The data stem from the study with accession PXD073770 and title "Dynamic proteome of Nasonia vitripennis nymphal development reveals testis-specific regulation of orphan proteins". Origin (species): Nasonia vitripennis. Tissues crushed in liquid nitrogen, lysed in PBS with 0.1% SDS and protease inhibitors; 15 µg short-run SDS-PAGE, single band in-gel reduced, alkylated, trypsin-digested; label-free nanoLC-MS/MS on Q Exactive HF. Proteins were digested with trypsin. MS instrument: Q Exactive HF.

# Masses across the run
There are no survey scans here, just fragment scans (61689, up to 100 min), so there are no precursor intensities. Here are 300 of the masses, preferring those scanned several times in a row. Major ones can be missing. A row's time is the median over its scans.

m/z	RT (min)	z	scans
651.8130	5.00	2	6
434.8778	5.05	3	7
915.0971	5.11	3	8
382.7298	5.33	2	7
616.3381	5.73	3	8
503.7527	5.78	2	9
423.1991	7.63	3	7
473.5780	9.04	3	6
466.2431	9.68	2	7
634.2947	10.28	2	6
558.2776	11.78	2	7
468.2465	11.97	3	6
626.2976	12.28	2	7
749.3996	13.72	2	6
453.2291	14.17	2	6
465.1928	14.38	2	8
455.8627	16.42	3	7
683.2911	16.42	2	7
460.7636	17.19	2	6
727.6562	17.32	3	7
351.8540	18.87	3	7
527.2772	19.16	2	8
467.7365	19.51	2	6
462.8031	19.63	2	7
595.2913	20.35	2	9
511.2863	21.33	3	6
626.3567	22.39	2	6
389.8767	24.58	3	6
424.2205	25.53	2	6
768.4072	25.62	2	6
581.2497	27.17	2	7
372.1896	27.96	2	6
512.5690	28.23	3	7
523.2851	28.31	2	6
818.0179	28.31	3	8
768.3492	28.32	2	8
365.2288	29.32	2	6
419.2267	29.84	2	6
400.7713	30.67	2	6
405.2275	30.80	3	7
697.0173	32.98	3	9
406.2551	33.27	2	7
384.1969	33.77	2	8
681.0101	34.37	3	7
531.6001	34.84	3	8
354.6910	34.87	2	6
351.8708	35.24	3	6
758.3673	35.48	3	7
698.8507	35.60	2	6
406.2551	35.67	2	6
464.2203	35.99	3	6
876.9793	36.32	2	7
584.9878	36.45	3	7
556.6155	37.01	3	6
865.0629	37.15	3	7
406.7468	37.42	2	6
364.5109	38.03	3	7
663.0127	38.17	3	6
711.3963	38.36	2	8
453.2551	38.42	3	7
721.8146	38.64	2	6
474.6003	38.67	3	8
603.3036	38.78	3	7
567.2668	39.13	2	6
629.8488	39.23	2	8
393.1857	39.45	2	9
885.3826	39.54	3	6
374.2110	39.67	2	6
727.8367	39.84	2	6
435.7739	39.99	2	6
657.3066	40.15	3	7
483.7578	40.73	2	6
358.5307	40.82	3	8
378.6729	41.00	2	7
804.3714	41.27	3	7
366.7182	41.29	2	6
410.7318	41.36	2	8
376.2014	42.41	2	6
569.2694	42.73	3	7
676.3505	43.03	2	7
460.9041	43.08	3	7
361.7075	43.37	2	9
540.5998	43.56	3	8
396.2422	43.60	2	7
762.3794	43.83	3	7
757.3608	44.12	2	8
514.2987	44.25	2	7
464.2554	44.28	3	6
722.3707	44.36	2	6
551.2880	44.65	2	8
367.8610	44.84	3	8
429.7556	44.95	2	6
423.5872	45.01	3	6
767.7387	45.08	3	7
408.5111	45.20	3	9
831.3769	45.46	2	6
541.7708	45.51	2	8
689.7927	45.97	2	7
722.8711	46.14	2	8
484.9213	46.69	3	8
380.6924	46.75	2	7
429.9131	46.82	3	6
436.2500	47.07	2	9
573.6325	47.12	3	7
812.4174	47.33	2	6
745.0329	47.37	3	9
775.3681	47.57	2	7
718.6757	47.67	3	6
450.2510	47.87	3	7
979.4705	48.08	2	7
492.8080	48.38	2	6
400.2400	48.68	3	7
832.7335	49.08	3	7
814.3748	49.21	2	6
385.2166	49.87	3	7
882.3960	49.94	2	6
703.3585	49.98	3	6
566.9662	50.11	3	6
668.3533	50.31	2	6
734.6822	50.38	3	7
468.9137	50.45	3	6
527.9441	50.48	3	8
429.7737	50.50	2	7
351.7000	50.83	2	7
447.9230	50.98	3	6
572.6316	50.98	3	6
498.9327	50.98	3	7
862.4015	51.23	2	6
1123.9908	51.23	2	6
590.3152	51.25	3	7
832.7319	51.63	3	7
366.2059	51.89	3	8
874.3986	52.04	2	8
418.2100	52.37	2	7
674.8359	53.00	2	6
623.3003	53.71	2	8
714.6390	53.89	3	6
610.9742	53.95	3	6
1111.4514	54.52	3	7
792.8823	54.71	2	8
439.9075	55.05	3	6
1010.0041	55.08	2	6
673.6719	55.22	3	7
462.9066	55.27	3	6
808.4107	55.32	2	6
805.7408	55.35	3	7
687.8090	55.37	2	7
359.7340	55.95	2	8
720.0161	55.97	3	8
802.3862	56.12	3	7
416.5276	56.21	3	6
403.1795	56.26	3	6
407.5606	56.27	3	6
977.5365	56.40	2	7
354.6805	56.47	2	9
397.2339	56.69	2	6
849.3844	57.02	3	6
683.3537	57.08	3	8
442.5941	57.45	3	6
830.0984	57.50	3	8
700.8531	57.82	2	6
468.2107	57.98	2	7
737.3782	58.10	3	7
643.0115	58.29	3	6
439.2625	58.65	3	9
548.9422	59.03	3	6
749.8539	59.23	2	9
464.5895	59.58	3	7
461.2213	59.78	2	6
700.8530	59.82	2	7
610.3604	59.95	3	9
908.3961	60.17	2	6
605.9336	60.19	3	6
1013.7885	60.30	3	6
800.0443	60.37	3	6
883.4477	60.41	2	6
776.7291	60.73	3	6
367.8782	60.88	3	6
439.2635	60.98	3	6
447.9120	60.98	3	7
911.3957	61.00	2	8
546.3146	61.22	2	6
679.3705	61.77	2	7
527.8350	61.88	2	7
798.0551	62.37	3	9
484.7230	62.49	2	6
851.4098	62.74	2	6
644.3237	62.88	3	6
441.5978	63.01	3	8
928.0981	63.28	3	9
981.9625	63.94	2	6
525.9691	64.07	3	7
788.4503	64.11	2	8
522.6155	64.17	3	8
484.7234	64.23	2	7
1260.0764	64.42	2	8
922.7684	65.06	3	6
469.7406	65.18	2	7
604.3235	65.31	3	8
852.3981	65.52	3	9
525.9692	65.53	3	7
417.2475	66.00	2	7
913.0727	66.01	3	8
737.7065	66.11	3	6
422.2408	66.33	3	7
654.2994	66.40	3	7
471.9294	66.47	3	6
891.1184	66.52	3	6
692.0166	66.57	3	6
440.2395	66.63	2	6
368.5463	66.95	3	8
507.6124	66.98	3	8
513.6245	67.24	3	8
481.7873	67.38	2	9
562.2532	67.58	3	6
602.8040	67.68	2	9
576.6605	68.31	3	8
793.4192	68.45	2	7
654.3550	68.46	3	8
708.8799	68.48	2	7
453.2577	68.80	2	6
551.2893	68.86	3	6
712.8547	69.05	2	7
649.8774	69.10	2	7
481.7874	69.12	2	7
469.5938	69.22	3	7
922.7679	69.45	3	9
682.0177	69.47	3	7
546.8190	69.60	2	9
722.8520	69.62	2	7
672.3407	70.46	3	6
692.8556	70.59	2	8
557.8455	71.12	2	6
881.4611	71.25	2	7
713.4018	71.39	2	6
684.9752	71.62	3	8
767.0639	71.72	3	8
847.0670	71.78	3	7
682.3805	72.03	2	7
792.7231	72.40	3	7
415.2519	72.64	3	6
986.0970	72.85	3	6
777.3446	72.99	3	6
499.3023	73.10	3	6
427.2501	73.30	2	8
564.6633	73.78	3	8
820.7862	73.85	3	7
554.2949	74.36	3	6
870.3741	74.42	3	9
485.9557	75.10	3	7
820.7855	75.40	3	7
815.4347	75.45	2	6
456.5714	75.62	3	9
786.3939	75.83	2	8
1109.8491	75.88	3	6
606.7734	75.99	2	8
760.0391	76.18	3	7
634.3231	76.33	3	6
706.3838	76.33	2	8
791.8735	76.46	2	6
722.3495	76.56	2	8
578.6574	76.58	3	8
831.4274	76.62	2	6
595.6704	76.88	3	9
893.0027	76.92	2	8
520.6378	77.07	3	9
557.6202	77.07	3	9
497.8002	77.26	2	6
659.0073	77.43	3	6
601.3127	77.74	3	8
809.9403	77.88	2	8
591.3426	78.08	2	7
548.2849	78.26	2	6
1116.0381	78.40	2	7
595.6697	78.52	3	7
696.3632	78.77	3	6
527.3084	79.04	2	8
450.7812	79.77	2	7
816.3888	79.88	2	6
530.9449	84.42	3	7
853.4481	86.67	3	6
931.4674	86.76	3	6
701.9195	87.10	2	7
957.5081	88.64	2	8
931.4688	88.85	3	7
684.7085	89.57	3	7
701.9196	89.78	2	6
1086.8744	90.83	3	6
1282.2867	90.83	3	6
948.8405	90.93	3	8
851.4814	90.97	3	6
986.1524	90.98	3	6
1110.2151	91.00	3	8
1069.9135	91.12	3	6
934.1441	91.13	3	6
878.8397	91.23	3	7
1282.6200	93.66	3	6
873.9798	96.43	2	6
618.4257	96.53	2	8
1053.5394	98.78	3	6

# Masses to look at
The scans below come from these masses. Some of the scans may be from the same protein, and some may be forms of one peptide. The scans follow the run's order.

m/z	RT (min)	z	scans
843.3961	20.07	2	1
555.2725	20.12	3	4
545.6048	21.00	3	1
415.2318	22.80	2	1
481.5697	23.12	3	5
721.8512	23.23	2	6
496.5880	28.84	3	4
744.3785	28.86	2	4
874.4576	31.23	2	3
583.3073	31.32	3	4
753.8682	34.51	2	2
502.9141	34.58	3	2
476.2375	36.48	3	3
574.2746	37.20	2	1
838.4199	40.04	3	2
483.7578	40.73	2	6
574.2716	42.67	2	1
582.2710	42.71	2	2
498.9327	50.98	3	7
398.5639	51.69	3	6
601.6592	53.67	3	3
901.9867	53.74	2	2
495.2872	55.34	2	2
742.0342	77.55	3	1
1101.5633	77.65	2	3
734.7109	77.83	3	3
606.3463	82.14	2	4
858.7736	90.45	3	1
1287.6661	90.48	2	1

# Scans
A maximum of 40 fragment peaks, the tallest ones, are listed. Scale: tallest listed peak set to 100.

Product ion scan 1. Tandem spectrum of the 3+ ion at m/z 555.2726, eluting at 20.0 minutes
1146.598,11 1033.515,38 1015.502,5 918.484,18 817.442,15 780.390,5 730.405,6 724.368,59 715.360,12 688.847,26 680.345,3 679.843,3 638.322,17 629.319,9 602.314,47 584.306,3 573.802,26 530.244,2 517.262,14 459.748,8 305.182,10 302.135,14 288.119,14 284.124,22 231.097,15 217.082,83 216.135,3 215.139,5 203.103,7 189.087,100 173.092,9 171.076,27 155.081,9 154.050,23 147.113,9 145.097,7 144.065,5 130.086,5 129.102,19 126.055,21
Best hit: SEATEIDTSKPAESAK, 0.99
From: Serpin domain-containing protein (A0A7M7H1M7)
Fragment annotation: 189.087 -> a2, 217.082 -> b2, 724.368 -> y14^2+, 602.314 -> y6, 1033.515 -> y10, 573.802 -> y11^2+, 688.847 -> y13^2+, 284.124 -> EAT-H2O internal, 129.102 -> y1-H2O, 918.484 -> y9, 638.322 -> y12^2+, 817.442 -> y8, 231.097 -> TE internal, 302.135 -> EAT internal, 288.119 -> b3, 517.262 -> y10^2+, 715.360 -> y14-H2O^2+, 1146.598 -> y11, 305.182 -> y3, 147.113 -> y1, 173.092 -> AT internal, 629.319 -> y12-H2O^2+, 155.081 -> AT-H2O internal, 459.748 -> y9^2+, 203.103 -> TE-CO internal, 145.097 -> AT-CO internal, 730.405 -> y7, 1015.502 -> y10-H2O, 130.086 -> y1-NH3, 680.345 -> y13-H2O^2+ 13C, 679.843 -> y13-H2O^2+, 584.306 -> y6-H2O, 216.135 -> SK internal

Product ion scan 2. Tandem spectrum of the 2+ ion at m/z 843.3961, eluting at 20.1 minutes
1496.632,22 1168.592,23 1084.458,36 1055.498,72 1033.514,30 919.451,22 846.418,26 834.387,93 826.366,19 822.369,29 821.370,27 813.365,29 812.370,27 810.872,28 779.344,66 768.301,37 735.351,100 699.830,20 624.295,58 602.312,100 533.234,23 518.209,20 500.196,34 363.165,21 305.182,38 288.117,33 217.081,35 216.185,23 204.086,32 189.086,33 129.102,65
Best hit: SEATEIDTSKPAESAK + a sodium ion in place of a proton (+21.982 Da) (site open), 0.40
From: Serpin domain-containing protein (A0A7M7H1M7), if the peptide is right
Fragment annotation: 602.312 -> y6, 735.351 -> y14^2+, 834.387 -> p-H2O^2+, 1055.498 -> y10, 129.102 -> y1-H2O, 305.182 -> y3, 768.301 -> b7, 1084.458 -> b10, 217.081 -> b2, 500.196 -> b5-H2O, 189.086 -> a2, 288.117 -> b3, 1168.592 -> y11, 518.209 -> b5, 699.830 -> y13^2+

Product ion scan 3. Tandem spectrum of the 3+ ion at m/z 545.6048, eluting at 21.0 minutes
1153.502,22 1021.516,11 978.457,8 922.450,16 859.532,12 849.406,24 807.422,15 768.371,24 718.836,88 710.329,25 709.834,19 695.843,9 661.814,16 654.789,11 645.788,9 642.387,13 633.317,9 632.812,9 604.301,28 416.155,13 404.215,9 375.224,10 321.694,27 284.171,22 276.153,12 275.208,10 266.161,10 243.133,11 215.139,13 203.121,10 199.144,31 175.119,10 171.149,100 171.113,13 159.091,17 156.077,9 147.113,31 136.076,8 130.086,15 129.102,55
Best hit: VVNDWVDERTHHK, 0.99
From: Serpin domain-containing protein (A0A7M7H1M7)
Fragment annotation: 171.149 -> a2, 718.836 -> y11^2+, 129.102 -> y1-H2O, 147.113 -> y1, 199.144 -> b2, 604.301 -> y9^2+, 710.329 -> y11-NH3^2+, 768.371 -> y12^2+, 284.171 -> y2, 709.834 -> y11-H2O^2+, 159.091 -> imm W, 922.450 -> y7, 661.814 -> y10^2+, 807.422 -> y6, 130.086 -> y1-NH3, 416.155 -> NDW internal, 1021.516 -> y8, 266.161 -> y2-H2O, 404.215 -> y6^2+

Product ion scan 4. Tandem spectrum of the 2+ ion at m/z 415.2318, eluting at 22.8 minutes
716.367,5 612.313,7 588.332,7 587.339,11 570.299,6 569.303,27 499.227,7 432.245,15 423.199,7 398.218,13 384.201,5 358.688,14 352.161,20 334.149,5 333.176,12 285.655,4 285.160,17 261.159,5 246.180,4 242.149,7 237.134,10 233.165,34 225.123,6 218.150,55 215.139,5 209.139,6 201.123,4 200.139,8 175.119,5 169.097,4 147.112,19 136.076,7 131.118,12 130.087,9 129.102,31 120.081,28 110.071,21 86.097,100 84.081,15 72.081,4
Best hit: IFHVDAK, 0.99
From: Serpin domain-containing protein (A0A7M7H1M7)
Fragment annotation: 86.097 -> imm L/I, 218.150 -> y2, 233.165 -> a2, 129.102 -> y1-H2O, 120.081 -> imm F, 569.303 -> y5, 110.071 -> imm H, 352.161 -> HVD internal, 147.112 -> y1, 432.245 -> y4, 84.081 -> imm K-NH3, 358.688 -> y6^2+, 398.218 -> b3, 333.176 -> y3, 237.134 -> HV internal, 130.087 -> y1-NH3, 200.139 -> y2-H2O, 612.313 -> b5, 423.199 -> HVDA internal, 499.227 -> FHVD internal, 209.139 -> HV-CO internal, 261.159 -> b2, 384.201 -> FHV internal, 716.367 -> y6, 72.081 -> imm V, 201.123 -> y2-NH3

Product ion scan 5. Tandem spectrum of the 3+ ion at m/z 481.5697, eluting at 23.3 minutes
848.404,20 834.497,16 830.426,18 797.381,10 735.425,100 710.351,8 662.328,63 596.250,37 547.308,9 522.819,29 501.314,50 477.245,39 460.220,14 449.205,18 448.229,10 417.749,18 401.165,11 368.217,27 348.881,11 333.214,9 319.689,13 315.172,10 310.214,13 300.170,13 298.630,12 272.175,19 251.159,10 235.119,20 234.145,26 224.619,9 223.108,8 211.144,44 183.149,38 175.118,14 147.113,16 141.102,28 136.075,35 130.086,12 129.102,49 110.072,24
Best hit: QSLHM(ox)PADDVVSK, 0.99
From: Serpin domain-containing protein (A0A7M7H1M7)
Fragment annotation: 129.102 -> y1-H2O, 596.250 -> b5-NH3, 234.145 -> y2, 110.072 -> imm H, 830.426 -> y8, 147.113 -> y1, 298.630 -> b5-NH3^2+, 130.086 -> y1-NH3, 401.165 -> ADDV internal, 448.229 -> b4-H2O, 224.619 -> b4-H2O^2+, 547.308 -> y5, 333.214 -> y3

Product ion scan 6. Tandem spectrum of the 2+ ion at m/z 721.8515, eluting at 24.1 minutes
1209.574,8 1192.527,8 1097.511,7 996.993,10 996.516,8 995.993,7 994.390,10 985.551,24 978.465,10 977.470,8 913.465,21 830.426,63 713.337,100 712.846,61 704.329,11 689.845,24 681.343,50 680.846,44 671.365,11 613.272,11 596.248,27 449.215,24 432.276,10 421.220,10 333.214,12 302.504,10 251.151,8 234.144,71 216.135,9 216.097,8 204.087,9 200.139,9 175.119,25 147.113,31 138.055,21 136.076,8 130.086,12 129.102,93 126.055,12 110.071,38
Same neutral mass as scan 5, in a different charge state. Recurring here: that scan's y1, y2, y3 and y8.
Best hit: QSLHM(ox)PADDVVSK, 0.99
From: Serpin domain-containing protein (A0A7M7H1M7)
Fragment annotation: 713.337 -> p-NH3^2+, 129.102 -> y1-H2O, 234.144 -> y2, 830.426 -> y8, 712.846 -> p-H2O^2+, 110.071 -> imm H, 147.113 -> y1, 596.248 -> b5-NH3, 449.215 -> b4-NH3, 913.465 -> y9-CH4SO, 130.086 -> y1-NH3, 333.214 -> y3, 613.272 -> b5, 994.390 -> b9-NH3, 432.276 -> y4, 978.465 -> y9 13C, 216.135 -> y2-H2O, 977.470 -> y9, 1209.574 -> b11, 1192.527 -> b11-NH3, 251.151 -> LH internal, 216.097 -> b2, 1097.511 -> y10-NH3

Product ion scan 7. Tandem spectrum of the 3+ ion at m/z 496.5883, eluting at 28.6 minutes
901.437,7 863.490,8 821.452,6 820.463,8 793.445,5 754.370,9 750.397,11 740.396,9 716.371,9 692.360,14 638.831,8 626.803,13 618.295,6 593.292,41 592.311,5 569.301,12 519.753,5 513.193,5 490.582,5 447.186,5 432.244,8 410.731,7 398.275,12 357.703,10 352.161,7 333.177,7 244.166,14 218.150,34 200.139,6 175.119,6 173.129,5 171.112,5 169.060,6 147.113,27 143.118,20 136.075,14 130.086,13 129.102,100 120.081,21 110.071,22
Against scan 4, the neutral mass is about 658.29 Da heavier. Recurring here: scan 4's y1, y2, y3, y4, y5 and y6.
Best hit: EGTQDKIFHVDAK, 0.99
From: Serpin domain-containing protein (A0A7M7H1M7)
Fragment annotation: 129.102 -> y1-H2O, 218.150 -> y2, 147.113 -> y1, 110.071 -> imm H, 120.081 -> imm F, 130.086 -> y1-NH3, 626.803 -> b11-H2O^2+, 569.301 -> y5, 716.371 -> y6, 754.370 -> b7-H2O, 432.244 -> y4, 352.161 -> HVD internal, 333.177 -> y3, 901.437 -> b8-H2O, 200.139 -> y2-H2O, 169.060 -> b2-H2O, 490.582 -> p-H2O^3+, 592.311 -> y10-NH3^2+, 519.753 -> b9-H2O^2+, 513.193 -> b5-H2O

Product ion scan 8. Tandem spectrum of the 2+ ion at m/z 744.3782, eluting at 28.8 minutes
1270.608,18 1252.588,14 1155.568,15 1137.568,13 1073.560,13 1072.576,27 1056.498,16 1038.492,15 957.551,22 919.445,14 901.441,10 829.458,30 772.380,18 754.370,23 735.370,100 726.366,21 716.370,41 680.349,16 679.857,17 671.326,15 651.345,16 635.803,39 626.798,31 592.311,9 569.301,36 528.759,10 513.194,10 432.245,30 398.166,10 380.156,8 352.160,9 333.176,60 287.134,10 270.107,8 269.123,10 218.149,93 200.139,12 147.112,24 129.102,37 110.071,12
The same neutral mass as scan 7, in a different charge state and at about the same time. The peaks in common include that scan's y1, y2, y3, y4, y5 and y6.
Best hit: EGTQDKIFHVDAK, 0.99
From: Serpin domain-containing protein (A0A7M7H1M7)
Fragment annotation: 735.370 -> p-H2O^2+, 218.149 -> y2, 333.176 -> y3, 716.370 -> y6, 635.803 -> b11^2+, 129.102 -> y1-H2O, 569.301 -> y5, 626.798 -> b11-H2O^2+, 829.458 -> y7, 432.245 -> y4, 1072.576 -> y9, 147.112 -> y1, 754.370 -> b7-H2O, 957.551 -> y8, 1270.608 -> b11, 772.380 -> b7, 679.857 -> y12^2+, 651.345 -> y11^2+, 1056.498 -> b9, 1155.568 -> b10, 671.326 -> b12^2+, 1038.492 -> b9-H2O, 919.445 -> b8, 1252.588 -> b11-H2O, 1137.568 -> b10-H2O, 200.139 -> y2-H2O, 110.071 -> imm H, 287.134 -> GTQ internal, 513.194 -> b5-H2O, 398.166 -> b4-H2O, 901.441 -> b8-H2O, 269.123 -> GTQ-H2O internal, 528.759 -> b9^2+, 352.160 -> HVD internal, 592.311 -> y10-NH3^2+, 270.107 -> b3-H2O

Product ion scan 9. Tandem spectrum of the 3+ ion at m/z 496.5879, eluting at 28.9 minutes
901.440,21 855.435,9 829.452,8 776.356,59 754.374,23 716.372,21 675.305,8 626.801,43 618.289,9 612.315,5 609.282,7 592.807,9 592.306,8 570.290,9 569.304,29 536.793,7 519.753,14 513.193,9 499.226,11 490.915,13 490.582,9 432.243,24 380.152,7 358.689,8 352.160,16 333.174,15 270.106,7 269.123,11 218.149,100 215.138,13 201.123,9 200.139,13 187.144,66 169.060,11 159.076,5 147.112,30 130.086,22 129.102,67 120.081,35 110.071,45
The same neutral mass as scan 8, at another charge and at about the same time. Shared peaks include scan 8's y1, y2, y3, y4, y5, y6 and y7.
Best hit: EGTQDKIFHVDAK, 0.99
From: Serpin domain-containing protein (A0A7M7H1M7)
Fragment annotation: 218.149 -> y2, 129.102 -> y1-H2O, 110.071 -> imm H, 626.801 -> b11-H2O^2+, 120.081 -> imm F, 147.112 -> y1, 569.304 -> y5, 432.243 -> y4, 754.374 -> b7-H2O, 130.086 -> y1-NH3, 716.372 -> y6, 901.440 -> b8-H2O, 352.160 -> HVD internal, 333.174 -> y3, 519.753 -> b9-H2O^2+, 490.915 -> p-NH3^3+, 200.139 -> y2-H2O, 169.060 -> b2-H2O, 499.226 -> FHVD internal, 490.582 -> p-H2O^3+, 513.193 -> b5-H2O, 592.807 -> y10-NH3^2+ 13C, 201.123 -> y2-NH3, 829.452 -> y7, 358.689 -> y6^2+, 592.306 -> y10-NH3^2+, 536.793 -> y9^2+, 270.106 -> b3-H2O, 159.076 -> a2

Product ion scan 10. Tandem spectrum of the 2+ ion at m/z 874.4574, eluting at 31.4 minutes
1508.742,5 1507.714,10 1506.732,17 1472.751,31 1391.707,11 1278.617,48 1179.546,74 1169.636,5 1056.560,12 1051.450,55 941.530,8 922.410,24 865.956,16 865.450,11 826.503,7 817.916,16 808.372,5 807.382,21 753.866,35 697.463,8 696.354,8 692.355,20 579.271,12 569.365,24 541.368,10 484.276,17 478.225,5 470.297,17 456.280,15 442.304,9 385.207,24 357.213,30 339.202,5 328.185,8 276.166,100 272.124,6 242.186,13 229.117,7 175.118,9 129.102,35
Best hit: IKDIVKEDDITSDTR, 0.99
From: Serpin domain-containing protein (A0A7M7H1M7)
Fragment annotation: 276.166 -> y2, 1179.546 -> y10, 1051.450 -> y9, 1278.617 -> y11, 753.866 -> y13^2+, 1472.751 -> b13, 357.213 -> b3, 922.410 -> y8, 569.365 -> b5, 807.382 -> y7, 692.355 -> y6, 1506.732 -> y13, 470.297 -> b4, 865.956 -> p-H2O^2+ 13C, 817.916 -> y14^2+, 456.280 -> KDIV internal, 242.186 -> b2, 1056.560 -> b9, 579.271 -> y5, 865.450 -> p-H2O^2+, 1391.707 -> y12, 541.368 -> a5, 442.304 -> a4, 175.118 -> y1, 328.185 -> DIV internal, 697.463 -> b6, 941.530 -> b8, 696.354 -> y12^2+, 229.117 -> DI internal, 826.503 -> b7, 478.225 -> y4, 339.202 -> b3-H2O, 1169.636 -> b10

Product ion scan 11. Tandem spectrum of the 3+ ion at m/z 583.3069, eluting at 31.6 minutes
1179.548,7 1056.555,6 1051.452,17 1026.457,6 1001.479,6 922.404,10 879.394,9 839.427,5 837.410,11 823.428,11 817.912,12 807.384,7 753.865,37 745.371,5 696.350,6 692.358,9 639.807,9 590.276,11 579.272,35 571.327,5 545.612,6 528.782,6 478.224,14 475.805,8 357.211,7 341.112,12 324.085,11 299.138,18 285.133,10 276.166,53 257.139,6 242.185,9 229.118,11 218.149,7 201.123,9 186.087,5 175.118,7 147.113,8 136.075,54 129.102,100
Same neutral mass as scan 10, at another charge and at about the same time. The peaks in common include scan 10's y6, y7, y8, y9, y10, y12^2+, y13^2+ and y14^2+.
Best hit: IKDIVKEDDITSDTR, 0.99
From: Serpin domain-containing protein (A0A7M7H1M7)
Fragment annotation: 276.166 -> y2, 753.865 -> y13^2+, 579.272 -> y5, 1051.452 -> y9, 478.224 -> y4, 817.912 -> y14^2+, 590.276 -> y10^2+, 229.118 -> DI internal, 922.404 -> y8, 692.358 -> y6, 201.123 -> DI-CO internal, 242.185 -> b2, 639.807 -> y11^2+, 807.384 -> y7, 1179.548 -> y10, 175.118 -> y1, 357.211 -> b3, 545.612 -> y14^3+, 696.350 -> y12^2+, 1056.555 -> b9, 528.782 -> b9^2+

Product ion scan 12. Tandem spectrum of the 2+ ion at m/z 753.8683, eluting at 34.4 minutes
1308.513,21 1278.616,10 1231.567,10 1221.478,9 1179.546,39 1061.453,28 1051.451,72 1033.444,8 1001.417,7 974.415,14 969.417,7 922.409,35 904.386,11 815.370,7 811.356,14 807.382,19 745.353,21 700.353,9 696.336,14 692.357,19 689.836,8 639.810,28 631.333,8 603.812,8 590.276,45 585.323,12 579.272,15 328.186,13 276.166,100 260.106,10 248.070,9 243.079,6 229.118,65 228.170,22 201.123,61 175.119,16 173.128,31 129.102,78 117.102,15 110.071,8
Compared with scan 11, this peptide measures about 241.18 Da lighter. Recurring here: that scan's y5, y6, y7, y8, y9, y10, y10^2+ and y11^2+. Shifted by that mass: that scan's b9 to 815.370 (b7 here).
Best hit: DIVKEDDITSDTR, 0.99
From: Serpin domain-containing protein (A0A7M7H1M7)
Fragment annotation: 276.166 -> y2, 1051.451 -> y9, 229.118 -> b2, 201.123 -> a2, 590.276 -> y10^2+, 1179.546 -> y10, 922.409 -> y8, 639.810 -> y11^2+, 228.170 -> VK internal, 745.353 -> p-NH3^2+, 692.357 -> y6, 807.382 -> y7, 175.119 -> y1, 579.272 -> y5, 328.186 -> b3, 585.323 -> b5, 1231.567 -> b11, 1278.616 -> y11, 700.353 -> b6, 1033.444 -> y9-H2O, 815.370 -> b7
Another precursor seems to contribute: SLSC(cam)SYDQETYR/2 at m/z 754.82, with 811.356 -> y6, 974.415 -> y7, 1061.453 -> y8, 1221.478 -> y9, 1308.513 -> y10

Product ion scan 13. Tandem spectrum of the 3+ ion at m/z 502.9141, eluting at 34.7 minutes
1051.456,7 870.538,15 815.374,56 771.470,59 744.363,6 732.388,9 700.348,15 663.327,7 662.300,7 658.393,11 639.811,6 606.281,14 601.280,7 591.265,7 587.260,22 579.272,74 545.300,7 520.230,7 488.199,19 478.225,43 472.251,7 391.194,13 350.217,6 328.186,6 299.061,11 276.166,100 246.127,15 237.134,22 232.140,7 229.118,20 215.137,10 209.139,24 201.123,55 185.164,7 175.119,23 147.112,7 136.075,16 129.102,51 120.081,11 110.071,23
The same neutral mass as scan 12, at another charge and at about the same time. The peaks in common include that scan's b3, b6, b7, y1, y2, y5, y9 and y11^2+.
Best hit: DIVKEDDITSDTR, 0.99
From: Serpin domain-containing protein (A0A7M7H1M7)
Fragment annotation: 276.166 -> y2, 579.272 -> y5, 815.374 -> b7, 201.123 -> a2, 478.225 -> y4, 175.119 -> y1, 229.118 -> b2, 488.199 -> KEDD internal, 700.348 -> b6, 391.194 -> y3, 215.137 -> IT internal, 1051.456 -> y9, 639.811 -> y11^2+, 328.186 -> b3

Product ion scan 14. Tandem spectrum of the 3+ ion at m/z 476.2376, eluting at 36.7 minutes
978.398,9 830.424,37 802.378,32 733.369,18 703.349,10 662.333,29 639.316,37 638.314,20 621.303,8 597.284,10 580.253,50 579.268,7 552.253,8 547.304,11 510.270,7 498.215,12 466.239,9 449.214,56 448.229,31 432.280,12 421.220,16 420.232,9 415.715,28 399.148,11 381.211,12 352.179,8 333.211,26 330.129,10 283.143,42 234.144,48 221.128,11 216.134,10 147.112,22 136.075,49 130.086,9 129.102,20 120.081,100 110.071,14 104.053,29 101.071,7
Against scan 5, this peptide measures about 16.00 Da lighter. The peaks in common include scan 5's y1, y2, y3, y5 and y8.
Best hit: QSLHMPADDVVSK, 0.99
From: Serpin domain-containing protein (A0A7M7H1M7)
Fragment annotation: 449.214 -> b4-NH3, 580.253 -> b5-NH3, 234.144 -> y2, 830.424 -> y8, 448.229 -> b4-H2O, 104.053 -> imm M, 662.333 -> y6, 415.715 -> y8^2+, 333.211 -> y3, 147.112 -> y1, 129.102 -> y1-H2O, 733.369 -> y7, 110.071 -> imm H, 432.280 -> y4, 498.215 -> b9^2+, 399.148 -> PADD internal, 547.304 -> y5, 330.129 -> DDV internal, 597.284 -> b5, 216.134 -> y2-H2O, 130.086 -> y1-NH3, 978.398 -> b9-NH3, 466.239 -> b4, 579.268 -> b5-H2O, 101.071 -> a1

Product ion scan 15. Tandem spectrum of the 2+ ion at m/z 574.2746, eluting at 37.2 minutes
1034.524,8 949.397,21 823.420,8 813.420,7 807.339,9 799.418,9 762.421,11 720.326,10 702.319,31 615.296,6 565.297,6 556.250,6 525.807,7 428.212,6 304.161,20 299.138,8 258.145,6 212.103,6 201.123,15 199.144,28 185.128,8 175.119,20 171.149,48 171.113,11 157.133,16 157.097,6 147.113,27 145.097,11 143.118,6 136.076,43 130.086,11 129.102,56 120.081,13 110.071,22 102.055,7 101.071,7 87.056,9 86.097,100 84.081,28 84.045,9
Best hit: VVNDW(ox)VDER, 0.60
From: Serpin domain-containing protein (A0A7M7H1M7), if the peptide is right
Fragment annotation: 171.149 -> a2, 702.319 -> y5-H2O, 199.144 -> b2, 949.397 -> y7, 175.119 -> y1, 304.161 -> y2, 720.326 -> y5, 87.056 -> imm N, 84.045 -> imm E-H2O, 102.055 -> imm E, 428.212 -> b4

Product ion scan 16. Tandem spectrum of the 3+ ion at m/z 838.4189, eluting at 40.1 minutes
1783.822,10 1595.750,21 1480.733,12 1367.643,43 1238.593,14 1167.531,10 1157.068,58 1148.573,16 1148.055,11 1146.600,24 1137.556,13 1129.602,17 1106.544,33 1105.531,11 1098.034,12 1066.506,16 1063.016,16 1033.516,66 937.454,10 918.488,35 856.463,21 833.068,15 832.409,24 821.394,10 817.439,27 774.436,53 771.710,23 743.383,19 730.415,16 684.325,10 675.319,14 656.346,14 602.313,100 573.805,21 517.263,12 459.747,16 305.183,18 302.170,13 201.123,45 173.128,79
Compared with scan 1, this peptide measures about 849.44 Da heavier. Recurring here: that scan's y7, y8, y9, y9^2+, y10, y10^2+, y11 and y11^2+. Shifted by that mass: that scan's b2 to 1066.506 (b10 here), b3 to 1137.556 (b11 here).
Best hit: SLTSGTFRSEATEIDTSKPAESAK, 0.99
From: Serpin domain-containing protein (A0A7M7H1M7)
Fragment annotation: 602.313 -> y6, 173.128 -> a2, 1033.516 -> y10, 1157.068 -> y22^2+, 201.123 -> b2, 1367.643 -> b13, 918.488 -> y9, 1106.544 -> y21^2+, 817.439 -> y8, 832.409 -> y16^2+, 1146.600 -> y11, 771.710 -> y22^3+, 573.805 -> y11^2+, 1595.750 -> b15, 305.183 -> y3, 730.415 -> y7, 1066.506 -> b10, 459.747 -> y9^2+, 1063.016 -> y20^2+, 675.319 -> b13-H2O^2+, 1238.593 -> b12, 302.170 -> b3, 1137.556 -> b11, 1098.034 -> y21-NH3^2+, 517.263 -> y10^2+, 1480.733 -> b14, 1148.055 -> y22-H2O^2+, 684.325 -> b13^2+, 1783.822 -> b17

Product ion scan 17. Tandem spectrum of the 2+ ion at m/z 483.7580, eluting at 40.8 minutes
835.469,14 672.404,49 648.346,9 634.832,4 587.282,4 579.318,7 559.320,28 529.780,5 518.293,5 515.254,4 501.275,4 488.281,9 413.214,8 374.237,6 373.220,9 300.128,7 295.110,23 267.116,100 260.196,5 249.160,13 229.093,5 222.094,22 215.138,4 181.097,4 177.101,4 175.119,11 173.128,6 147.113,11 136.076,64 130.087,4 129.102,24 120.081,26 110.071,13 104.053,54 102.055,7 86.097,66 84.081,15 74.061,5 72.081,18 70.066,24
Best hit: MYLANNLK, 0.99
From: Serpin domain-containing protein (A0A7M7H1M7)
Fragment annotation: 267.116 -> a2, 86.097 -> imm L/I, 136.076 -> imm Y, 104.053 -> imm M, 672.404 -> y6, 559.320 -> y5, 129.102 -> y1-H2O, 295.110 -> b2, 84.081 -> imm K-NH3, 835.469 -> y7, 147.113 -> y1, 488.281 -> y4, 413.214 -> LANN internal, 300.128 -> ANN internal, 374.237 -> y3, 260.196 -> y2, 229.093 -> NN internal, 130.087 -> y1-NH3

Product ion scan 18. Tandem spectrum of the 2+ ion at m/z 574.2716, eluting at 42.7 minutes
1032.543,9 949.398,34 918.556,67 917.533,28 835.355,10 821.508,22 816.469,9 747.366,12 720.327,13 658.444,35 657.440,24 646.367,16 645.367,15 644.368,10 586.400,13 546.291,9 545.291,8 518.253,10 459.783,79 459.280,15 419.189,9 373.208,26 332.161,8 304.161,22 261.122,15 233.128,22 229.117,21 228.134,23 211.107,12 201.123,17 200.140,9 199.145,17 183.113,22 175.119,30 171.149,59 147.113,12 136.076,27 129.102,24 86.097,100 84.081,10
Best hit: VVNDW(ox)VDER, 0.90
From: Serpin domain-containing protein (A0A7M7H1M7)
Fragment annotation: 171.149 -> a2, 949.398 -> y7, 175.119 -> y1, 304.161 -> y2, 199.145 -> b2, 720.327 -> y5, 518.253 -> y4, 835.355 -> y6, 419.189 -> y3

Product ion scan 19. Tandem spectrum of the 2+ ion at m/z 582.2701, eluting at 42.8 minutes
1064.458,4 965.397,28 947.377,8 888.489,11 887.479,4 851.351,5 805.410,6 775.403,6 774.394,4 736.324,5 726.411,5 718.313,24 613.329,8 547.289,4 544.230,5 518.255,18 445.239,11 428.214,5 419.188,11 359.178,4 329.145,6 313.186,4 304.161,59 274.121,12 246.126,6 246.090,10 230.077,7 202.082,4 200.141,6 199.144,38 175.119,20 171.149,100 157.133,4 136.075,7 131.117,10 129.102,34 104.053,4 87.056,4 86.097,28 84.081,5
Compared with scan 18, this peptide measures about 16.00 Da heavier. Recurring here: scan 18's b2, y1, y2, y3 and y4. Moved by the same mass: that scan's y5 to 736.324, y6 to 851.351, y7 to 965.397.
Best hit: VVNDW(diox)VDER, 0.90
From: Serpin domain-containing protein (A0A7M7H1M7)
Fragment annotation: 171.149 -> a2, 304.161 -> y2, 199.144 -> b2, 965.397 -> y7, 718.313 -> y5-H2O, 175.119 -> y1, 518.255 -> y4, 419.188 -> y3, 947.377 -> y7-H2O, 230.077 -> ND internal, 329.145 -> VND internal, 736.324 -> y5, 428.214 -> b4, 851.351 -> y6, 313.186 -> b3, 87.056 -> imm N, 1064.458 -> y8, 202.082 -> ND-CO internal

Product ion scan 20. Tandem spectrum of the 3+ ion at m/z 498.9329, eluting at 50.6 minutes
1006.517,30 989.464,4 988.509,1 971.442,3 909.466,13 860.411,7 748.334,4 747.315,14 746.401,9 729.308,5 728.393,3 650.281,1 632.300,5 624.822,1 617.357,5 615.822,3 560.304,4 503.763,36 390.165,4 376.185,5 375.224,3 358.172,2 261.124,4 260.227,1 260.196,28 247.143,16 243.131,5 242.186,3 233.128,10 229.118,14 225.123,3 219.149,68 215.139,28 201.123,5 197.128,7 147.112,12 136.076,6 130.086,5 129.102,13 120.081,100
Best hit: FVELPYENKDLK, 0.99
From: Serpin domain-containing protein (A0A7M7H1M7)
Fragment annotation: 120.081 -> imm F, 219.149 -> a2, 503.763 -> y8^2+, 1006.517 -> y8, 215.139 -> EL-CO internal, 260.196 -> y2, 247.143 -> b2, 229.118 -> VE internal, 909.466 -> y7, 129.102 -> y1-H2O, 147.112 -> y1, 233.128 -> PY-CO internal, 746.401 -> y6, 860.411 -> b7-H2O, 136.076 -> imm Y, 130.086 -> y1-NH3, 243.131 -> EL internal, 201.123 -> VE-CO internal, 376.185 -> b3, 617.357 -> y5, 632.300 -> PYENK internal, 560.304 -> y9^2+, 261.124 -> PY internal, 390.165 -> PYE internal, 225.123 -> EL-H2O internal, 375.224 -> y3, 242.186 -> y2-H2O, 728.393 -> y6-H2O, 615.822 -> y10-H2O^2+, 358.172 -> b3-H2O, 624.822 -> y10^2+, 988.509 -> y8-H2O

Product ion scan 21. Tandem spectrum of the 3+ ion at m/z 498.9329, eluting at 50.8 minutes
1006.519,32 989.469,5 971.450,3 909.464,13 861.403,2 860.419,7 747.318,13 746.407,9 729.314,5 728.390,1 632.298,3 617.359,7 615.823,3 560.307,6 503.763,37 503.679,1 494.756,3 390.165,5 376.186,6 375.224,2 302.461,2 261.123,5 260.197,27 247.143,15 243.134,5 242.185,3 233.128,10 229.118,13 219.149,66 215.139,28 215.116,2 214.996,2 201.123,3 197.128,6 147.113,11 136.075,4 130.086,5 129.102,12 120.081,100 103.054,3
The same precursor as scan 20 and at about the same time. Recurring here: that scan's y2, y3, y5, y6, y7, y8, y8^2+ and y9^2+.
Best hit: FVELPYENKDLK, 0.99
From: Serpin domain-containing protein (A0A7M7H1M7)
Fragment annotation: 120.081 -> imm F, 219.149 -> a2, 503.763 -> y8^2+, 1006.519 -> y8, 215.139 -> EL-CO internal, 260.197 -> y2, 247.143 -> b2, 229.118 -> VE internal, 909.464 -> y7, 129.102 -> y1-H2O, 147.113 -> y1, 233.128 -> PY-CO internal, 746.407 -> y6, 860.419 -> b7-H2O, 617.359 -> y5, 560.307 -> y9^2+, 376.186 -> b3, 261.123 -> PY internal, 130.086 -> y1-NH3, 243.134 -> EL internal, 390.165 -> PYE internal, 136.075 -> imm Y, 201.123 -> VE-CO internal, 494.756 -> y8-H2O^2+, 632.298 -> PYENK internal, 615.823 -> y10-H2O^2+, 242.185 -> y2-H2O, 375.224 -> y3, 728.390 -> y6-H2O

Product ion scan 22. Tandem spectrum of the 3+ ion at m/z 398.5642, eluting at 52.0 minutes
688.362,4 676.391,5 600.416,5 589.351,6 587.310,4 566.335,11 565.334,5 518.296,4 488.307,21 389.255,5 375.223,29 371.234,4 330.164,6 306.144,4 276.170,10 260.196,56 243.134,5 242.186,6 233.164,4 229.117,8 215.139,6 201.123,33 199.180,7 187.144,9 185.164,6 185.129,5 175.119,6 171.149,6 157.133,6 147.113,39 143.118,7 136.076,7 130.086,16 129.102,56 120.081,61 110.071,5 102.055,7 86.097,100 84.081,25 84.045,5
Best hit: FKIESTIDLK, 0.99
From: Serpin domain-containing protein (A0A7M7H1M7)
Fragment annotation: 86.097 -> imm L/I, 120.081 -> imm F, 129.102 -> y1-H2O, 260.196 -> y2, 147.113 -> y1, 201.123 -> ID-CO internal, 375.223 -> y3, 84.081 -> imm K-NH3, 488.307 -> y4, 130.086 -> y1-NH3, 276.170 -> b2, 187.144 -> TI-CO internal, 229.117 -> ID internal, 102.055 -> imm E, 242.186 -> y2-H2O, 589.351 -> y5, 330.164 -> IES internal, 215.139 -> TI internal, 389.255 -> b3, 676.391 -> y6, 84.045 -> imm E-H2O, 243.134 -> IE internal, 518.296 -> b4, 688.362 -> b6-H2O

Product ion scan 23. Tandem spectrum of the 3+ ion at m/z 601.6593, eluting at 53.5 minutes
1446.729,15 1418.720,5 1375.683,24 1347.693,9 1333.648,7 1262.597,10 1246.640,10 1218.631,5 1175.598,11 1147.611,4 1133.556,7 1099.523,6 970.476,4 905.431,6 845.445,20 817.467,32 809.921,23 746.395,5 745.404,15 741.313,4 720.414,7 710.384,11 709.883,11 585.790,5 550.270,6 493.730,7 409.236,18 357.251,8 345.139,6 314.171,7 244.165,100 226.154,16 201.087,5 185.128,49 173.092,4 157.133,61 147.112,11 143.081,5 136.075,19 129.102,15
Best hit: LAEAGSEREVQLYIPK, 0.99
From: Serpin domain-containing protein (A0A7M7H1M7)
Fragment annotation: 244.165 -> y2, 157.133 -> a2, 185.128 -> b2, 809.921 -> y14^2+, 845.445 -> y15^2+, 136.075 -> imm Y, 226.154 -> y2-H2O, 129.102 -> y1-H2O, 745.404 -> y13^2+, 1446.729 -> b13, 710.384 -> y12^2+ 13C, 709.883 -> y12^2+, 147.112 -> y1, 357.251 -> y3, 314.171 -> b3, 345.139 -> EAGS internal, 201.087 -> AE internal, 1418.720 -> a13, 585.790 -> b11^2+, 173.092 -> AE-CO internal

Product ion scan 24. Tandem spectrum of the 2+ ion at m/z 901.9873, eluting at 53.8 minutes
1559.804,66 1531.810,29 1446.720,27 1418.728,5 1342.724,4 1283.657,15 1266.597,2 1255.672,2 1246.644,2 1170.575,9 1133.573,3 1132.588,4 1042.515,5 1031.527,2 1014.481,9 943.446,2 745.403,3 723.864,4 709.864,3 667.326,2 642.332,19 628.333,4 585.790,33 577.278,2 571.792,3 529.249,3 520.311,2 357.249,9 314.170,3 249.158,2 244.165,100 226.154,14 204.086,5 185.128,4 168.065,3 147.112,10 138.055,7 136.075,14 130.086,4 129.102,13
The same neutral mass as scan 23, at another charge and at about the same time. The peaks in common include scan 23's b2, b3, b11^2+, b13, y1, y2, y3 and y13^2+.
Best hit: LAEAGSEREVQLYIPK, 0.99
From: Serpin domain-containing protein (A0A7M7H1M7)
Fragment annotation: 244.165 -> y2, 1559.804 -> b14, 585.790 -> b11^2+, 1531.810 -> a14, 1446.720 -> b13, 642.332 -> b12^2+, 1283.657 -> b12, 226.154 -> y2-H2O, 136.075 -> imm Y, 129.102 -> y1-H2O, 147.112 -> y1, 1170.575 -> b11, 357.249 -> y3, 1042.515 -> b10, 1418.728 -> a13, 723.864 -> b13^2+, 185.128 -> b2, 130.086 -> y1-NH3, 745.403 -> y13^2+, 314.170 -> b3, 520.311 -> y4, 943.446 -> b9, 577.278 -> b11-NH3^2+

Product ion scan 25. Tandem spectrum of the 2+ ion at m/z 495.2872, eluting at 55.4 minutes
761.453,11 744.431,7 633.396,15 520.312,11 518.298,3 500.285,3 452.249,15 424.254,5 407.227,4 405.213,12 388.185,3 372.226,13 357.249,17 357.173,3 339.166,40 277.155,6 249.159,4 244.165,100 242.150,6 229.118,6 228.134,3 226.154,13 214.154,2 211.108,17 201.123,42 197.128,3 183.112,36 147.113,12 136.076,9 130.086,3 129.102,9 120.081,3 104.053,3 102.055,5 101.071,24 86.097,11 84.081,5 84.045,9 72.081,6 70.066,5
Compared with scan 23, this peptide measures about 813.40 Da lighter. The peaks in common include that scan's y1, y2 and y3.
Best hit: EVQLYIPK, 0.99
From: Serpin domain-containing protein (A0A7M7H1M7)
Fragment annotation: 244.165 -> y2, 201.123 -> a2, 339.166 -> b3-H2O, 101.071 -> imm Q, 211.108 -> b2-H2O, 357.249 -> y3, 633.396 -> y5, 452.249 -> b4-H2O, 226.154 -> y2-H2O, 405.213 -> QLY internal, 147.113 -> y1, 86.097 -> imm L/I, 520.312 -> y4, 761.453 -> y6, 136.076 -> imm Y, 129.102 -> y1-H2O, 84.045 -> imm E-H2O, 744.431 -> y6-NH3, 72.081 -> imm V, 277.155 -> LY internal, 229.118 -> b2, 242.150 -> QL internal, 70.066 -> imm P, 84.081 -> imm K-NH3, 102.055 -> a1, 249.159 -> LY-CO internal, 518.298 -> QLYI internal, 228.134 -> VQ internal, 357.173 -> b3, 130.086 -> y1-NH3, 214.154 -> QL-CO internal

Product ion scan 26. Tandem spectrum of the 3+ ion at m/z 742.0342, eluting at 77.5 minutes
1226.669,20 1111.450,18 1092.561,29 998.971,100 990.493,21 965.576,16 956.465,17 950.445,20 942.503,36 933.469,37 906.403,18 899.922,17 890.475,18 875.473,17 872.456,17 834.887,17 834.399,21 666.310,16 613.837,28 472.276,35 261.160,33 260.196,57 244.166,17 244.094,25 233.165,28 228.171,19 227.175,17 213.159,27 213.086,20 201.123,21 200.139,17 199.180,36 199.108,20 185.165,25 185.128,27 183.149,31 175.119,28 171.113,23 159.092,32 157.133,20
Best hit: KVPTMFASGSYVYGELPDLK, carrying a sodium ion in place of a proton (+21.982 Da) at an undetermined site, 0.40
From: Serpin domain-containing protein (A0A7M7H1M7), if the peptide is right
Fragment annotation: 998.971 -> y18^2+, 260.196 -> y2, 472.276 -> y4, 834.399 -> y15^2+, 950.445 -> y17^2+, 228.171 -> b2, 899.922 -> y16^2+, 956.465 -> y8

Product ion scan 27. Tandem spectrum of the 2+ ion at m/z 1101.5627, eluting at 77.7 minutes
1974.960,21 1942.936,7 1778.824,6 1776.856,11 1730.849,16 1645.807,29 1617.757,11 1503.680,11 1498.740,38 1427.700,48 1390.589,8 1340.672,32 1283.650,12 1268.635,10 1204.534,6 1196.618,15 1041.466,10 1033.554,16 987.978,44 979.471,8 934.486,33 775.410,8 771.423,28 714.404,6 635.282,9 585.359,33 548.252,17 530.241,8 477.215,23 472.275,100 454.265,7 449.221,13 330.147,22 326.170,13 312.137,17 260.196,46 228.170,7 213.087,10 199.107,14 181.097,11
Best hit: KVPTMFASGSYVYGELPDLK, 0.99
From: Serpin domain-containing protein (A0A7M7H1M7)
Fragment annotation: 472.275 -> y4, 1427.700 -> y13, 260.196 -> y2, 987.978 -> y18^2+, 1498.740 -> y14, 934.486 -> y8, 585.359 -> y5, 1340.672 -> y12, 1645.807 -> y15, 771.423 -> y7, 477.215 -> PTMF internal, 330.147 -> PTM internal, 1974.960 -> y18, 312.137 -> PTM-H2O internal, 548.252 -> PTMFA internal, 1033.554 -> y9, 1730.849 -> b16, 1196.618 -> y10, 199.107 -> PT internal, 326.170 -> LPD internal, 1283.650 -> y11, 1617.757 -> b15, 1776.856 -> y16, 181.097 -> PT-H2O internal, 1268.635 -> b12, 213.087 -> PD internal, 635.282 -> PTMFAS internal, 979.471 -> y18-NH3^2+, 775.410 -> b7, 228.170 -> b2, 1942.936 -> b18, 454.265 -> y4-H2O, 714.404 -> y6

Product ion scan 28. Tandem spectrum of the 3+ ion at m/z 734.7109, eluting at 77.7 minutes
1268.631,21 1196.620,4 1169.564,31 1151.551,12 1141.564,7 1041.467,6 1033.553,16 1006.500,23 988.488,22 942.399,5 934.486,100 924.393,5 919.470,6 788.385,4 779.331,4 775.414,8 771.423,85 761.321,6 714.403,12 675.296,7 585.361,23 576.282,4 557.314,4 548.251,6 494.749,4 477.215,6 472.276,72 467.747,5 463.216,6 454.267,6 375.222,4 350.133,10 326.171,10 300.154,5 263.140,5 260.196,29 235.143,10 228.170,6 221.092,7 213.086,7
The same neutral mass as scan 27, in a different charge state and at about the same time. The peaks in common include that scan's y2, y4, y5, y6, y7, y8, y9 and y10.
Best hit: KVPTMFASGSYVYGELPDLK, 0.99
From: Serpin domain-containing protein (A0A7M7H1M7)
Fragment annotation: 934.486 -> y8, 771.423 -> y7, 472.276 -> y4, 1169.564 -> b11, 260.196 -> y2, 585.361 -> y5, 1006.500 -> b10, 988.488 -> b10-H2O, 1268.631 -> b12, 1033.553 -> y9, 714.403 -> y6, 1151.551 -> b11-H2O, 350.133 -> YGE internal, 326.171 -> LPD internal, 235.143 -> YV-CO internal, 775.414 -> b7, 213.086 -> PD internal, 1141.564 -> a11, 221.092 -> YG internal, 463.216 -> YGEL internal, 548.251 -> PTMFA internal, 454.267 -> y4-H2O, 919.470 -> b9, 477.215 -> PTMF internal, 228.170 -> b2, 300.154 -> GEL internal, 467.747 -> y8^2+, 263.140 -> YV internal, 576.282 -> b11-H2O^2+, 375.222 -> y3, 494.749 -> b10-H2O^2+, 557.314 -> b5, 1196.620 -> y10

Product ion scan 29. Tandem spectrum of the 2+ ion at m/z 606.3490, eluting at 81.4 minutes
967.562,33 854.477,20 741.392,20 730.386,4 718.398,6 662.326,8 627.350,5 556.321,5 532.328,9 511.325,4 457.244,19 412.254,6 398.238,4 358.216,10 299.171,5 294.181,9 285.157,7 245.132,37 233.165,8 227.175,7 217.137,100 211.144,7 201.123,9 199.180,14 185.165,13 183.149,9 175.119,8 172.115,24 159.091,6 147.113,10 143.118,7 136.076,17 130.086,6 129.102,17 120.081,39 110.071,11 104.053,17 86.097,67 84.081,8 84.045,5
Best hit: MLLLNAVYFK, 0.50; or MILLNAVYFK, 0.50
From: Serpin domain-containing protein (A0A7M7H1M7)
Fragment annotation (best match): 217.137 -> a2, 86.097 -> imm L/I, 120.081 -> imm F, 245.132 -> b2, 967.562 -> y8, 741.392 -> y6, 854.477 -> y7, 457.244 -> y3, 129.102 -> y1-H2O, 136.076 -> imm Y, 104.053 -> imm M, 199.180 -> LL-CO internal, 358.216 -> b3, 147.113 -> y1, 294.181 -> y2, 84.081 -> imm K-NH3, 285.157 -> NAV internal, 227.175 -> LL internal, 130.086 -> y1-NH3, 412.254 -> LLNA internal, 299.171 -> LNA internal, 627.350 -> y5, 398.238 -> LNAV internal

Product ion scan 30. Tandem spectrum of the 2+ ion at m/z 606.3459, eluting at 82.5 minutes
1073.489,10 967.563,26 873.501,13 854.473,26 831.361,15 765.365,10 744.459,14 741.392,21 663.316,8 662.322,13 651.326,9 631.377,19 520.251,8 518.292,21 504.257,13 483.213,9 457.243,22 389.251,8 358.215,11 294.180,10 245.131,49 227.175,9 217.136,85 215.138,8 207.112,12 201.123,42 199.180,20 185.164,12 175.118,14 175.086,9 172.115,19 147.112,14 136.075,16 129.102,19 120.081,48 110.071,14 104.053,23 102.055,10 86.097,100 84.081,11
Best hit: MLLLNAVYFK, 0.50; or MILLNAVYFK, 0.50
From: Serpin domain-containing protein (A0A7M7H1M7)
Fragment annotation (best match): 86.097 -> imm L/I, 217.136 -> a2, 245.131 -> b2, 120.081 -> imm F, 854.473 -> y7, 967.563 -> y8, 104.053 -> imm M, 457.243 -> y3, 741.392 -> y6, 199.180 -> LL-CO internal, 129.102 -> y1-H2O, 136.075 -> imm Y, 147.112 -> y1, 358.215 -> b3, 84.081 -> imm K-NH3, 294.180 -> y2, 227.175 -> LL internal

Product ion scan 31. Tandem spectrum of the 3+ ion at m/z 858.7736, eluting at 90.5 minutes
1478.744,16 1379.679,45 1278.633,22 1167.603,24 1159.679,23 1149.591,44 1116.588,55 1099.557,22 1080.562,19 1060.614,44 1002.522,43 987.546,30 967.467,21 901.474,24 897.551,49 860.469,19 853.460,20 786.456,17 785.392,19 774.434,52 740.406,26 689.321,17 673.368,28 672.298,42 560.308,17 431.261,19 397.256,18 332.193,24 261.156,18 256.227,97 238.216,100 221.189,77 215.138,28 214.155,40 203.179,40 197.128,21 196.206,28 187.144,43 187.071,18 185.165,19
Best hit: QGFENLIDTLNNVENVTLEVANK, 0.90
From: Serpin domain-containing protein (A0A7M7H1M7)
Fragment annotation: 1116.588 -> y10, 774.434 -> y7, 672.298 -> b6-NH3, 987.546 -> y9, 332.193 -> y3, 1099.557 -> y10-NH3, 431.261 -> y4, 261.156 -> y2, 689.321 -> b6, 560.308 -> y5
Another precursor seems to contribute: QIGEEIGKEIVTEFTDLFEHLK/3 at m/z 859.11, with 397.256 -> y3, 673.368 -> y5, 901.474 -> y7, 1002.522 -> y8, 1149.591 -> y9, 1278.633 -> y10, 1379.679 -> y11, 1478.744 -> y12

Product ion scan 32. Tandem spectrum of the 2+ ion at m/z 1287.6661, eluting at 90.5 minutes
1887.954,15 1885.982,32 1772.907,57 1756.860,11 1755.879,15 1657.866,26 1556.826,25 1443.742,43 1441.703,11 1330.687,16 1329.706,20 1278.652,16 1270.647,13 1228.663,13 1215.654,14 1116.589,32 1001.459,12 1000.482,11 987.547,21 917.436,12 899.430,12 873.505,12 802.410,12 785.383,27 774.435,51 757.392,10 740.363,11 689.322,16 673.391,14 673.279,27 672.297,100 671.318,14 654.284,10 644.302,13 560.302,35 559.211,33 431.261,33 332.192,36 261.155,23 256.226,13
The same neutral mass as scan 31, at another charge and at about the same time. Recurring here: scan 31's b6, y2, y3, y4, y5, y7, y9 and y10.
Best hit: QGFENLIDTLNNVENVTLEVANK, 0.90
From: Serpin domain-containing protein (A0A7M7H1M7)
Fragment annotation: 672.297 -> b6-NH3, 1772.907 -> y16, 774.435 -> y7, 1443.742 -> y13, 332.192 -> y3, 560.302 -> y5, 559.211 -> b5-NH3, 431.261 -> y4, 1116.589 -> y10, 1885.982 -> y17, 785.383 -> b7-NH3, 1657.866 -> y15, 1556.826 -> y14, 261.155 -> y2, 987.547 -> y9, 1329.706 -> y12, 1278.652 -> p-H2O^2+, 689.322 -> b6, 1755.879 -> y16-NH3, 1215.654 -> y11, 671.318 -> b6-H2O, 673.391 -> y6, 1001.459 -> b9-NH3, 802.410 -> b7, 899.430 -> b8-H2O, 917.436 -> b8, 873.505 -> y8, 1441.703 -> b13-NH3, 1000.482 -> b9-H2O

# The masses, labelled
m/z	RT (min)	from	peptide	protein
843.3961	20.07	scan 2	SEATEIDTSKPAESAK with a sodium ion in place of a proton (+21.982 Da) (unlocalised) (only a guess)	Serpin domain-containing protein (A0A7M7H1M7), if the peptide is right
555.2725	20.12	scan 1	SEATEIDTSKPAESAK	Serpin domain-containing protein (A0A7M7H1M7)
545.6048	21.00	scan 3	VVNDWVDERTHHK	Serpin domain-containing protein (A0A7M7H1M7)
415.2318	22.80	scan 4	IFHVDAK	Serpin domain-containing protein (A0A7M7H1M7)
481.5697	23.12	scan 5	QSLHM(ox)PADDVVSK	Serpin domain-containing protein (A0A7M7H1M7)
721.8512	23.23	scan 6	QSLHM(ox)PADDVVSK	Serpin domain-containing protein (A0A7M7H1M7)
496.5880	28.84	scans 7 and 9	EGTQDKIFHVDAK	Serpin domain-containing protein (A0A7M7H1M7)
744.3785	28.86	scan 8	EGTQDKIFHVDAK	Serpin domain-containing protein (A0A7M7H1M7)
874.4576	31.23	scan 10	IKDIVKEDDITSDTR	Serpin domain-containing protein (A0A7M7H1M7)
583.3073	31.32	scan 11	IKDIVKEDDITSDTR	Serpin domain-containing protein (A0A7M7H1M7)
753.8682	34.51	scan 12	DIVKEDDITSDTR	Serpin domain-containing protein (A0A7M7H1M7)
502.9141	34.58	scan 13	DIVKEDDITSDTR	Serpin domain-containing protein (A0A7M7H1M7)
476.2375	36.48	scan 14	QSLHMPADDVVSK	Serpin domain-containing protein (A0A7M7H1M7)
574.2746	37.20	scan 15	VVNDW(ox)VDER (uncertain)	Serpin domain-containing protein (A0A7M7H1M7), if the peptide is right
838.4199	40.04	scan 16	SLTSGTFRSEATEIDTSKPAESAK	Serpin domain-containing protein (A0A7M7H1M7)
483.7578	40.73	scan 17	MYLANNLK	Serpin domain-containing protein (A0A7M7H1M7)
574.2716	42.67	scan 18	VVNDW(ox)VDER	Serpin domain-containing protein (A0A7M7H1M7)
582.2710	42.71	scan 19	VVNDW(diox)VDER	Serpin domain-containing protein (A0A7M7H1M7)
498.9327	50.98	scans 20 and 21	FVELPYENKDLK	Serpin domain-containing protein (A0A7M7H1M7)
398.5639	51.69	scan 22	FKIESTIDLK	Serpin domain-containing protein (A0A7M7H1M7)
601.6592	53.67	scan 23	LAEAGSEREVQLYIPK	Serpin domain-containing protein (A0A7M7H1M7)
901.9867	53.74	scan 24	LAEAGSEREVQLYIPK	Serpin domain-containing protein (A0A7M7H1M7)
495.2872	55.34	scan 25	EVQLYIPK	Serpin domain-containing protein (A0A7M7H1M7)
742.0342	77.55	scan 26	KVPTMFASGSYVYGELPDLK + a sodium ion in place of a proton (+21.982 Da) (site open) (only a guess)	Serpin domain-containing protein (A0A7M7H1M7), if the peptide is right
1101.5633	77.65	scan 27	KVPTMFASGSYVYGELPDLK	Serpin domain-containing protein (A0A7M7H1M7)
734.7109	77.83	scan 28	KVPTMFASGSYVYGELPDLK	Serpin domain-containing protein (A0A7M7H1M7)
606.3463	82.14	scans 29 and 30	MLLLNAVYFK (I or L uncertain)	Serpin domain-containing protein (A0A7M7H1M7)
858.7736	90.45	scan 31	QGFENLIDTLNNVENVTLEVANK	Serpin domain-containing protein (A0A7M7H1M7)
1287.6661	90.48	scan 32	QGFENLIDTLNNVENVTLEVANK	Serpin domain-containing protein (A0A7M7H1M7)

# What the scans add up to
- Scans 1, 3, 4, 5, 6, 7, 8, 9, 10, 11, 12, 13, 14, 16, 17, 18, 19, 20, 21, 22, 23, 24, 25, 27, 28, 29, 30, 31 and 32: 17 peptides of Serpin domain-containing protein (A0A7M7H1M7). These scans cover residues 82-125, 132-193, 203-215, 219-238, 241-252 and 279-304 of its 399 residues. Scans 2, 15 and 26 may belong here too.